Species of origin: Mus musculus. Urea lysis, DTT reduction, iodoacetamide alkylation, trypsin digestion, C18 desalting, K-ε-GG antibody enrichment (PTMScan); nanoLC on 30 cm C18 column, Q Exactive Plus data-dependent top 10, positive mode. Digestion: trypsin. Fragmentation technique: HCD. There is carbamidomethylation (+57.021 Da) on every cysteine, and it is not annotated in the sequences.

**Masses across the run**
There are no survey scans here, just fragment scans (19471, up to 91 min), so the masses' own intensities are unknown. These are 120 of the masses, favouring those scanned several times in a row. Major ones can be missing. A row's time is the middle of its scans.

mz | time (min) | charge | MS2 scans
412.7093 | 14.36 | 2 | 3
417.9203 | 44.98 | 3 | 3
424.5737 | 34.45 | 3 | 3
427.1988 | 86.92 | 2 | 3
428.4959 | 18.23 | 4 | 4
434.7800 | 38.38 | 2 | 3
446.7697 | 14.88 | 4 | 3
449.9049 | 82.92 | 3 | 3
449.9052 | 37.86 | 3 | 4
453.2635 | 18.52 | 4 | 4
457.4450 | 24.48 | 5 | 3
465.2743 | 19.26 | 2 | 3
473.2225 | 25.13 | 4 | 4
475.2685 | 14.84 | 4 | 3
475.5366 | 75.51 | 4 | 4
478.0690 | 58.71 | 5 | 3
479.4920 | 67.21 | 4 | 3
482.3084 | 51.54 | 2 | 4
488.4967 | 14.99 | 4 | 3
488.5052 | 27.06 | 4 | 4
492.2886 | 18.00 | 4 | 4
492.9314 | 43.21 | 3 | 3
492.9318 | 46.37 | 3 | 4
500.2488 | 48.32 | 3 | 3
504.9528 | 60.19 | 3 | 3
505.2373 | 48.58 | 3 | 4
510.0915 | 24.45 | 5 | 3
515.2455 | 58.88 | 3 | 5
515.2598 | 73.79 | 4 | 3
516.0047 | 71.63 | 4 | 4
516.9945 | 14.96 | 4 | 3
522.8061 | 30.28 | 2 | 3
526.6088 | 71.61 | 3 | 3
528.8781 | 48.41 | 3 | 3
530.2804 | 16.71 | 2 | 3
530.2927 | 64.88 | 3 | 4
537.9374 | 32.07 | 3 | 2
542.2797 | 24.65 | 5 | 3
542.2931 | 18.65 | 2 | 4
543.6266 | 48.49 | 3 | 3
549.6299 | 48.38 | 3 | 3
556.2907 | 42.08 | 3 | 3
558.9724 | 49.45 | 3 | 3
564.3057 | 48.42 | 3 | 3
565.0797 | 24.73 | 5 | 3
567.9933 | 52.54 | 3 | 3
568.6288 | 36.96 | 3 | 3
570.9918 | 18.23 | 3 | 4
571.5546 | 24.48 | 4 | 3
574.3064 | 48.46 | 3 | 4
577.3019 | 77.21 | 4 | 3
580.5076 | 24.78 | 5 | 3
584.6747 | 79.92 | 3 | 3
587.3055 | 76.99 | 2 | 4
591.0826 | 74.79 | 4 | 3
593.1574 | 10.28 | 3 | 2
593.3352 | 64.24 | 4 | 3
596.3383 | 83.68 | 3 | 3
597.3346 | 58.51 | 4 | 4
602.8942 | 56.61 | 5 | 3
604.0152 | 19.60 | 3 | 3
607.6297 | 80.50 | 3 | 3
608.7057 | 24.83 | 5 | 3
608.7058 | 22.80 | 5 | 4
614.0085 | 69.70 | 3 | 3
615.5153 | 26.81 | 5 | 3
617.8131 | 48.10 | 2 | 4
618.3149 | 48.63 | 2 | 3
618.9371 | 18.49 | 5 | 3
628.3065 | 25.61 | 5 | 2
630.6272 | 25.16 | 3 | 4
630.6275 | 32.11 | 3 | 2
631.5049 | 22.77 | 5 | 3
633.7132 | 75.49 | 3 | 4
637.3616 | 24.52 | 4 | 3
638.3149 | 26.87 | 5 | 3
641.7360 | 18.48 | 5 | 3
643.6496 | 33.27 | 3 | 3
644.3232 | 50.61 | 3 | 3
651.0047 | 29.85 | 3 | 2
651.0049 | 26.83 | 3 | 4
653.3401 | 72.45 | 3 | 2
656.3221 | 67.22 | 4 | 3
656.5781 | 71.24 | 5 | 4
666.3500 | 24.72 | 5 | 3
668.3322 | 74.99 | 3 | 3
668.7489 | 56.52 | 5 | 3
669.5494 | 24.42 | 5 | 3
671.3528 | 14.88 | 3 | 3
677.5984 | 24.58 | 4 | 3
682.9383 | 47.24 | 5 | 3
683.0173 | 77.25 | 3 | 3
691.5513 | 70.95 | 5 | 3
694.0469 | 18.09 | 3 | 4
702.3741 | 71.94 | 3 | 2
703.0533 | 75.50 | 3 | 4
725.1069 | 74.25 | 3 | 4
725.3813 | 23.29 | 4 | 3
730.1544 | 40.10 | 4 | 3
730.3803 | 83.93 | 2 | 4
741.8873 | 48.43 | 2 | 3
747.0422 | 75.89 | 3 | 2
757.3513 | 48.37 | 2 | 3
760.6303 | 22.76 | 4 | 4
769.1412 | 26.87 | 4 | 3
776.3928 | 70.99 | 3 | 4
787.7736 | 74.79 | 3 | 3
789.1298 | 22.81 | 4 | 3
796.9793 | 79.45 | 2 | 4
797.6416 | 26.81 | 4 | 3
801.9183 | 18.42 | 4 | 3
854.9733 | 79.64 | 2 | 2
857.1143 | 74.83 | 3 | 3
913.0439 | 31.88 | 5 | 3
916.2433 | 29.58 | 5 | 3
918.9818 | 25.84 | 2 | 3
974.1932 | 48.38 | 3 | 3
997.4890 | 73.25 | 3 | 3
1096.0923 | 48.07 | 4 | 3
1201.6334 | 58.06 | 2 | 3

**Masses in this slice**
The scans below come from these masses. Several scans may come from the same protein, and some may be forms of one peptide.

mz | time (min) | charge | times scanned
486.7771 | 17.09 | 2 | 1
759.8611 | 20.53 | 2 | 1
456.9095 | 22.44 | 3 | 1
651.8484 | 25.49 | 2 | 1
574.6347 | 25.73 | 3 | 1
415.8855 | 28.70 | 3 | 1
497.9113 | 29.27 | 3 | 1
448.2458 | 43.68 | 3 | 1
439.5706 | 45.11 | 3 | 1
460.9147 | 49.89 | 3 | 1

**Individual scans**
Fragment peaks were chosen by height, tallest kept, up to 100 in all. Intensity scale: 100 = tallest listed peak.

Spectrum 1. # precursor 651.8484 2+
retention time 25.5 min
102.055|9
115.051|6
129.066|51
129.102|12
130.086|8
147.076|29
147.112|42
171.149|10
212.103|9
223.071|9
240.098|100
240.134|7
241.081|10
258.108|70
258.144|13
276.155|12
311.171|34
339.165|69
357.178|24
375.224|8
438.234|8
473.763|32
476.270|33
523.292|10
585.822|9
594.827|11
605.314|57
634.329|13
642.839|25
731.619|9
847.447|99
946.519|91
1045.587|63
Fragment annotation:
240.098 b2-H2O
847.447 y6
946.519 y7
258.108 b2
339.165 b3-H2O
1045.587 y8
605.314 y5
147.112 y1
476.270 y4
473.763 y7(2+)
642.839 prec-H2O(2+)
357.178 b3
258.144 y2-H2O
276.155 y2
129.102 y1-H2O
523.292 y8(2+)
241.081 b2-NH3
102.055 a1
375.224 y3
130.086 y1-NH3
438.234 b4-H2O
Call: EQVVK[+114.0429]ETVEK
Match probability: 99%
Other contenders: none close
From: Next to BRCA1 gene 1 protein (Nbr1, P97432)

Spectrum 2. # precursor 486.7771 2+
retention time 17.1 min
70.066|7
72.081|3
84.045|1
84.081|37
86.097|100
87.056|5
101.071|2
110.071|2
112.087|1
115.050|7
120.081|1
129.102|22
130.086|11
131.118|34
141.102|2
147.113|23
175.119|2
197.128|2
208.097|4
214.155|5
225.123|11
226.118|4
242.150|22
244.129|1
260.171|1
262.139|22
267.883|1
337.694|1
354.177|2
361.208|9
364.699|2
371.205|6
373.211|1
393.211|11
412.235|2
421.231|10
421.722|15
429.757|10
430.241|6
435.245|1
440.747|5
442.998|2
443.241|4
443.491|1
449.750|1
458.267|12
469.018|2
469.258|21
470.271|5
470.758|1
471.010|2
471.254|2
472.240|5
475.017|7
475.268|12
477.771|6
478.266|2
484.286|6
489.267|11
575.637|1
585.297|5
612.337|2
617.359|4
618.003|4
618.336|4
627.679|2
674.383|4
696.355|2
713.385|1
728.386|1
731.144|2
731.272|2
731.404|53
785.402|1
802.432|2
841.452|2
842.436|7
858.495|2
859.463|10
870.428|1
Fragment annotation:
86.097 imm. L/I
731.404 y5
84.081 imm. K-NH3
147.113 y1
262.139 y2
129.102 y1-H2O
242.150 b2
421.722 y6-NH3(2+)
130.086 y1-NH3
489.267 y4
225.123 b2-NH3
421.231 y6-H2O(2+)
859.463 y6
361.208 y3
842.436 y6-NH3
484.286 b3
371.205 int. QK[+114.0429]
477.771 prec-H2O(2+)
585.297 int. K[+114.0429]QVD
470.271 int. K[+114.0429]QV
214.155 a2
472.240 y4-NH3
72.081 imm. V
101.071 imm. Q
471.254 y4-H2O
841.452 y6-H2O
478.266 prec-NH3(2+)
244.129 y2-H2O
84.045 imm. Q-NH3
Call: LQK[+114.0429]QVDK
Match probability: 99%
Other contenders: none close
From: Next to BRCA1 gene 1 protein (Nbr1, P97432)

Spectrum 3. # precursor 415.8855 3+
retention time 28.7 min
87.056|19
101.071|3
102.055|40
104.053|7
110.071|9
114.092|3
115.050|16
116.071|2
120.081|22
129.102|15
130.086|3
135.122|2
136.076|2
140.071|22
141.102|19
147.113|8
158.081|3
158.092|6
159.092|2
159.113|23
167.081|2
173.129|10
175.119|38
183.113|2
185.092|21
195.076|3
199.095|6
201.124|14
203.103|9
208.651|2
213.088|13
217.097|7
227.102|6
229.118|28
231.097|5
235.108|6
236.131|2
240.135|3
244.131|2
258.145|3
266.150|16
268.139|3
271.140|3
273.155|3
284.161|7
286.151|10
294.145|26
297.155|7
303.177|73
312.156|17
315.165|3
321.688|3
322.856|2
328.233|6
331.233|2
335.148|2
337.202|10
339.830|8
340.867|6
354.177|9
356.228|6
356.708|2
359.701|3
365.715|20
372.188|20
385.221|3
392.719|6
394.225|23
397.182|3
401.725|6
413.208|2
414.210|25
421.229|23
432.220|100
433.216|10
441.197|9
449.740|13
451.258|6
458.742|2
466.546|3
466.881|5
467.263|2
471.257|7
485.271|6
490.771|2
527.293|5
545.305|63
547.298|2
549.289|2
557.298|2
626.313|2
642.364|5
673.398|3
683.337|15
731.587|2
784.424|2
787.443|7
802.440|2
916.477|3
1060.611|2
Fragment annotation:
432.220 y3
303.177 y2
545.305 y4
102.055 a1
175.119 y1
229.118 int. VE
414.210 y3-H2O
394.225 y5(2+)
372.188 int. EK[+114.0429]
312.156 b3-H2O
683.337 b5-H2O
201.124 int. TV
449.740 y6-H2O(2+)
213.088 b2-H2O
173.129 int. TV-CO
286.151 y2-NH3
441.197 b4-H2O
203.103 a2
354.177 int. EK[+114.0429]-H2O
787.443 y5
471.257 int. VEK[+114.0429]
485.271 int. EK[+114.0429]L
158.092 y1-NH3
356.228 int. K[+114.0429]L
328.233 int. K[+114.0429]L-CO
527.293 y4-H2O
231.097 b2
385.221 y5-H2O(2+)
273.155 y4(2+)
101.071 imm. Q
916.477 y6
467.263 int. EK[+114.0429]L-H2O
458.742 y6(2+)
183.113 int. TV-H2O
Call: ETVEK[+114.0429]LEQR
Match probability: 99%
Other contenders: none close
From: Next to BRCA1 gene 1 protein (Nbr1, P97432)

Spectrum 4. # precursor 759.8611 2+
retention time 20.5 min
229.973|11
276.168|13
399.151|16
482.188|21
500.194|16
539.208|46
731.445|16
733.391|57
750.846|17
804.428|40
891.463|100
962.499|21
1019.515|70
Fragment annotation:
891.463 y7
1019.515 y9
733.391 y5
539.208 b6-H2O
804.428 y6
962.499 y8
482.188 b5-H2O
750.846 prec-H2O(2+)
399.151 b4
500.194 b5
276.168 y2
Call: [-17.0265]-QTEGTGASASQK[+114.0429]TR
Match probability: 99%
Other contenders: none close
From: Next to BRCA1 gene 1 protein (Nbr1, P97432)

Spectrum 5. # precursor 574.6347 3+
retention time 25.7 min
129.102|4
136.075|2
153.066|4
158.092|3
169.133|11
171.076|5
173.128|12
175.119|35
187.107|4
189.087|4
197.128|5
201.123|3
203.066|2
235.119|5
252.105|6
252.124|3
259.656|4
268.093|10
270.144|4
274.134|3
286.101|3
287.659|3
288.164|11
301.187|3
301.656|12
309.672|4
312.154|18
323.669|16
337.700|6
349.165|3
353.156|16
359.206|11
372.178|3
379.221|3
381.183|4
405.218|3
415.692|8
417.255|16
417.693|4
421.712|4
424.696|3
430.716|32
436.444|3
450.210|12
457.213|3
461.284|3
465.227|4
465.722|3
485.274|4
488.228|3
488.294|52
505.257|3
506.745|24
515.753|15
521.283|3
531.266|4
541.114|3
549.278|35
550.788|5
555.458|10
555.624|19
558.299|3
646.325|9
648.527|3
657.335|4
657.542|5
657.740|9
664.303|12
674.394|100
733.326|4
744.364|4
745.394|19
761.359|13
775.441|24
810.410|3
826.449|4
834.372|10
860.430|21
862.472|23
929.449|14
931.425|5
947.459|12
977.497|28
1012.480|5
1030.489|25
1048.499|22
Fragment annotation:
674.394 y5
488.294 y3
175.119 y1
549.278 b5
430.716 b8(2+)
977.497 y8
1030.489 b10-H2O
775.441 y6
862.472 y7
1048.499 b10
860.430 b8
745.394 b7
312.154 int. PVD
417.255 y2
353.156 int. HNT
323.669 b6(2+)
515.753 b10-H2O(2+)
929.449 b9-H2O
450.210 int. PHNT
173.128 int. TV-CO
947.459 b9
288.164 y4(2+)
169.133 a2
646.325 b6
337.700 y5(2+)
171.076 int. ST-H2O
235.119 int. PH
197.128 b2
421.712 b8-H2O(2+)
187.107 int. VS
465.227 b9-H2O(2+)
531.266 b5-H2O
189.087 int. ST
158.092 y1-NH3
379.221 y6-H2O(2+)
558.299 y4-NH3
201.123 int. TV
465.722 b9-NH3(2+)
521.283 a5
203.066 int. DS
Call: VPHNTPVDSTVSAK[+114.0429]R
Match probability: 99%
Other contenders: none close
From: a variant or close relative of Next to BRCA1 gene 1 protein (Nbr1, P97432)

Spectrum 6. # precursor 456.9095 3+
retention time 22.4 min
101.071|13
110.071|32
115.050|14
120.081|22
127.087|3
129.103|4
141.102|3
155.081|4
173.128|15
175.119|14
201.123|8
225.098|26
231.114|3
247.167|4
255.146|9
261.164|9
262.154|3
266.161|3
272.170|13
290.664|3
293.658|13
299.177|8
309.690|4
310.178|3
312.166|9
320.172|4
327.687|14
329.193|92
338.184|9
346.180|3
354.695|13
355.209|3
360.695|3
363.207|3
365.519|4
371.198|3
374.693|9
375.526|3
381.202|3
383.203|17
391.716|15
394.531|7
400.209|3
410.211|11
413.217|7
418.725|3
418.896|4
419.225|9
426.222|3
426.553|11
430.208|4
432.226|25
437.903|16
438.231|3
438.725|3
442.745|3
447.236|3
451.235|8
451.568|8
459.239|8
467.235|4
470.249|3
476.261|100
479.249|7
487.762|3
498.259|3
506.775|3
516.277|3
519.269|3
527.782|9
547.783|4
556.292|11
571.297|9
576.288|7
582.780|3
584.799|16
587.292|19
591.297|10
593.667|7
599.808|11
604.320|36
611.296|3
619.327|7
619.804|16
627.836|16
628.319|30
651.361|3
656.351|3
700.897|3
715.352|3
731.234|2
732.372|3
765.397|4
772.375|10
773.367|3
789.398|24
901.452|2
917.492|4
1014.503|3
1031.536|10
Fragment annotation:
476.261 y4
329.193 y3
604.320 y5
110.071 imm. H
628.319 y10(2+)
225.098 int. SH
789.398 y7
120.081 imm. F
587.292 y5-NH3
383.203 b6(2+)
584.799 y9(2+)
619.804 y10-NH3(2+)
173.128 a2
175.119 y1
101.071 imm. Q
272.170 y2
772.375 y7-NH3
1031.536 y8
374.693 b6-NH3(2+)
312.166 y3-NH3
255.146 y2-NH3
338.184 b3
451.568 prec-NH3(3+) M+1
459.239 y4-NH3
451.235 prec-NH3(3+)
201.123 b2
576.288 y9-NH3(2+)
619.327 b5-H2O
467.235 int. SHK[+114.0429]
430.208 int. QFGP
155.081 int. GP
765.397 b6
320.172 b3-H2O
127.087 int. GP-CO
1014.503 y8-NH3
732.372 y6
715.352 y6-NH3
447.236 b7(2+)
438.231 b7-H2O(2+)
438.725 b7-NH3(2+)
516.277 y8(2+)
290.664 b4(2+)
Call: LSHK[+114.0429]GQQFGPR
Match probability: 99%
Other contenders: none close
From: Next to BRCA1 gene 1 protein (Nbr1, P97432)

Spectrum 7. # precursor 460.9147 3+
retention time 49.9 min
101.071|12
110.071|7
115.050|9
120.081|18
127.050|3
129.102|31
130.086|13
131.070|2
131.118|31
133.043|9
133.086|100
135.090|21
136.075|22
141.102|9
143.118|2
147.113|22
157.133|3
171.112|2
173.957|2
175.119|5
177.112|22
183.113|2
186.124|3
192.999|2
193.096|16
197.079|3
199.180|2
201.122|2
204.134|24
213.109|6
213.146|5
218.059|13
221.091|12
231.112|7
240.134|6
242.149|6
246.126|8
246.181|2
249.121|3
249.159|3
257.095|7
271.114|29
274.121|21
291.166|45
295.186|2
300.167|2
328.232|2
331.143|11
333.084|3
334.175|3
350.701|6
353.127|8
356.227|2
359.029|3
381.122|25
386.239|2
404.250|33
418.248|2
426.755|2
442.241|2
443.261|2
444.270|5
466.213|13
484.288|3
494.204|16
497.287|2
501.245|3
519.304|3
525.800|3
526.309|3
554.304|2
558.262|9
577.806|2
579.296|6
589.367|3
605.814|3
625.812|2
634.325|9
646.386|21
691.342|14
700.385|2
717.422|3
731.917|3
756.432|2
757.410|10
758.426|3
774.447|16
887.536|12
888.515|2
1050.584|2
Fragment annotation:
291.166 y3
404.250 y4
129.102 y1-H2O
381.122 int. CGY
204.134 y2
136.075 imm. Y
147.113 y1
274.121 b2
646.386 y5
774.447 y6
494.204 b4
466.213 a4
130.086 y1-NH3
101.071 imm. Q
887.536 y7
331.143 b3
133.043 imm. C(cam)
634.325 y10(2+)
246.126 a2
444.270 y7(2+)
525.800 y8(2+)
484.288 int. LQK[+114.0429]
334.175 int. GYL
186.124 y2-H2O
443.261 int. K[+114.0429]LS
1050.584 y8
625.812 y10-NH3(2+)
756.432 y6-H2O
386.239 y4-H2O
Call: LCGYLQK[+114.0429]LSGK
Match probability: 99%
Other contenders: none close
From: TBC1 domain family member 2B (Tbc1d2b, Q3U0J8)

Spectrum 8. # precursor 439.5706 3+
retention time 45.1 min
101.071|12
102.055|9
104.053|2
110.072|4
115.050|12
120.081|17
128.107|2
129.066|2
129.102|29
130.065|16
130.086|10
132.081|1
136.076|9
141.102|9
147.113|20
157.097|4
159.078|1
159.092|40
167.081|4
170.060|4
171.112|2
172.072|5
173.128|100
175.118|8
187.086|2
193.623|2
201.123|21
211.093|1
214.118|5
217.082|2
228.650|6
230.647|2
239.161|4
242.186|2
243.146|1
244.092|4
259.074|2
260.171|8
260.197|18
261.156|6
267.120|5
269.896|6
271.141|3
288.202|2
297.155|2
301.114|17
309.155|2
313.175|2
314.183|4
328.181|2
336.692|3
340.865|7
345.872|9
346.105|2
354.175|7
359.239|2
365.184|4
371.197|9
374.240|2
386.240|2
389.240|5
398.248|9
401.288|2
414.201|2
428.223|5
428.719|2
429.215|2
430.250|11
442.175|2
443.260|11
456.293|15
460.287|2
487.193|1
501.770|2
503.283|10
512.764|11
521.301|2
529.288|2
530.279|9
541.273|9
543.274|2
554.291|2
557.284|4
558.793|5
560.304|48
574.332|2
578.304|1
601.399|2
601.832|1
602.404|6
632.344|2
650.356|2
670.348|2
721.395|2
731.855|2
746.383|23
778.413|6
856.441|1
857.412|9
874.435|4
Fragment annotation:
173.128 a2
560.304 y5
159.092 imm. W
129.102 y1-H2O
746.383 y6
201.123 b2
147.113 y1
260.197 y2
301.114 int. GNE
101.071 imm. Q
443.260 b3
130.086 y1-NH3
503.283 y4
102.055 imm. E
857.412 y7-NH3
172.072 int. GN
558.793 y8(2+)
389.240 y3
365.184 y6-NH3(2+)
557.284 int. K[+114.0429]QW
244.092 int. NE
874.435 y7
428.719 y7-H2O(2+)
554.291 b4-NH3
429.215 y7-NH3(2+)
414.201 int. GNEL
543.274 y5-NH3
242.186 y2-H2O
487.193 int. WGNE
Call: SLK[+114.0429]QWGNELK
Match probability: 99%
Other contenders: none close
From: TBC1 domain family member 2B (Tbc1d2b, Q3U0J8)

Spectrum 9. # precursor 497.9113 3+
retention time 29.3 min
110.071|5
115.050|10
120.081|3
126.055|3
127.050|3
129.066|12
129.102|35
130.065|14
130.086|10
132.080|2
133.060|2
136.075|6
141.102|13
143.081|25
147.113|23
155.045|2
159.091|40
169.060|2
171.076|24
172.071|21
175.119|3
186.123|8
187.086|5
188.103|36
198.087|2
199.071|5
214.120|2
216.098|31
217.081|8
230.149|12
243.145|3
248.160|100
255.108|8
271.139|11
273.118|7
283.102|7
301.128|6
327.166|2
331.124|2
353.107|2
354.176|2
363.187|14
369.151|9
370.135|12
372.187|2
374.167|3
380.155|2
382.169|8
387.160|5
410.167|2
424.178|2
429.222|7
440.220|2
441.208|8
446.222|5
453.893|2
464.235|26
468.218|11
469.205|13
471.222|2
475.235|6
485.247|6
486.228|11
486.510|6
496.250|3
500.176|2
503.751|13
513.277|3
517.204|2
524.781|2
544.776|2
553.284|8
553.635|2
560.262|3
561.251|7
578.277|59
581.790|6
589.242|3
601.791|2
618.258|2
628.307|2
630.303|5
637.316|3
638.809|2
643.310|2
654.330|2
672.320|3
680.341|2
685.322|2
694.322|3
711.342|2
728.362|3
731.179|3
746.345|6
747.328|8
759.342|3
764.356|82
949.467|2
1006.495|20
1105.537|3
Fragment annotation:
248.160 y2
764.356 y6
578.277 y5
159.091 imm. W
188.103 a2
129.102 y1-H2O
216.098 b2
464.235 y4
147.113 y1
172.071 int. GN
1006.495 y7
363.187 y3
469.205 b5-NH3
503.751 y7(2+)
230.149 y2-H2O
370.135 b4-NH3
486.228 b5
271.139 int. GNV
468.218 b5-H2O
130.086 y1-NH3
369.151 b4-H2O
186.123 int. NV-CO
553.284 y8(2+)
255.108 b3-H2O
747.328 y6-NH3
217.081 int. TD
429.222 int. K[+114.0429]W
561.251 y5-NH3
273.118 b3
746.345 y6-H2O
301.128 int. WN
387.160 b4
199.071 b2-NH3
446.222 y4-H2O
630.303 y10-NH3(2+)
560.262 y5-H2O
374.167 y6-NH3(2+)
513.277 int. GNVK[+114.0429]
728.362 b6
198.087 b2-H2O
680.341 y11-H2O(2+)
372.187 int. TGNV
711.342 b6-NH3
214.120 int. NV
517.204 int. WNTD
601.791 y9-NH3(2+)
331.124 int. NTD
544.776 y8-NH3(2+)
Call: NTGNVK[+114.0429]WNTDTK
Match probability: 99%
Other contenders: none close
From: Next to BRCA1 gene 1 protein (Nbr1, P97432)

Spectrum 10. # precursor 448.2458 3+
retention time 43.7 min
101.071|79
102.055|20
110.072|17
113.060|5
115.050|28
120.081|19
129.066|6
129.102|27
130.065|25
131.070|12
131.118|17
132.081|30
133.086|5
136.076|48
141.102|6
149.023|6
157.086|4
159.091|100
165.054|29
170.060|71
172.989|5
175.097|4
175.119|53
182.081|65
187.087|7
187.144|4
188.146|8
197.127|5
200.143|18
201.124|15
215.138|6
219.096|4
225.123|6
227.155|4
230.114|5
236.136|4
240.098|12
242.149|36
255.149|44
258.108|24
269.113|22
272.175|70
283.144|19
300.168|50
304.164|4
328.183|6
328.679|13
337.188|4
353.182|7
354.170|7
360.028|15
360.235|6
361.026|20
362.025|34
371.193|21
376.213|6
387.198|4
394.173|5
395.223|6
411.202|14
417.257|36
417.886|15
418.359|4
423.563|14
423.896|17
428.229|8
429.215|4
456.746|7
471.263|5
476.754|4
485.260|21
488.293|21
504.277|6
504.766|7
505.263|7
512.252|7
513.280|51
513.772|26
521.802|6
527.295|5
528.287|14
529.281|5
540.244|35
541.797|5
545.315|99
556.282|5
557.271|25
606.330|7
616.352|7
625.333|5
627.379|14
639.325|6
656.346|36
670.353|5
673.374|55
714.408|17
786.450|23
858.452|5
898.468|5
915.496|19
Fragment annotation:
159.091 imm. W
545.315 y3
101.071 imm. Q
272.175 a2
673.374 y4
175.119 y1
513.280 y7-H2O(2+)
300.168 b2
656.346 y4-NH3
417.257 y2
540.244 b4-NH3
513.772 y7-NH3(2+)
557.271 b4
786.450 y5
371.193 int. LQE
102.055 imm. E
915.496 y6
411.202 b3-NH3
528.287 y3-NH3
328.679 y4-NH3(2+)
428.229 b3
353.182 int. LQE-H2O
670.353 b5
898.468 y6-NH3
337.188 y4(2+)
Call: WLQELQQK[+114.0429]R
Match probability: 99%
Other contenders: none close
From: TBC1 domain family member 2B (Tbc1d2b, Q3U0J8)

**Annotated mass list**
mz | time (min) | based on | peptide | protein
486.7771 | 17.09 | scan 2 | LQK[+114.0429]QVDK | Nbr1
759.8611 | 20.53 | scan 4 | [-17.0265]-QTEGTGASASQK[+114.0429]TR | Nbr1
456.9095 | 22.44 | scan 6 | LSHK[+114.0429]GQQFGPR | Nbr1
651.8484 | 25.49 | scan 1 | EQVVK[+114.0429]ETVEK | Nbr1
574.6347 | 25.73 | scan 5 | VPHNTPVDSTVSAK[+114.0429]R | a variant or close relative of Nbr1
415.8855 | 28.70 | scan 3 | ETVEK[+114.0429]LEQR | Nbr1
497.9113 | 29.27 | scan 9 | NTGNVK[+114.0429]WNTDTK | Nbr1
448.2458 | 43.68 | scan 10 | WLQELQQK[+114.0429]R | Tbc1d2b
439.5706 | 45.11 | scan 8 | SLK[+114.0429]QWGNELK | Tbc1d2b
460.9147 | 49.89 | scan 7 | LCGYLQK[+114.0429]LSGK | Tbc1d2b

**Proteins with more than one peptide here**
- Scans 1, 2, 3, 4, 5, 6 and 9: 7 peptides of Next to BRCA1 gene 1 protein (Nbr1, P97432) or of its close relatives.
- Scans 7, 8 and 10: 3 peptides of TBC1 domain family member 2B (Tbc1d2b, Q3U0J8). These scans cover residues 37-47, 130-138 and 219-228 of its 965 residues.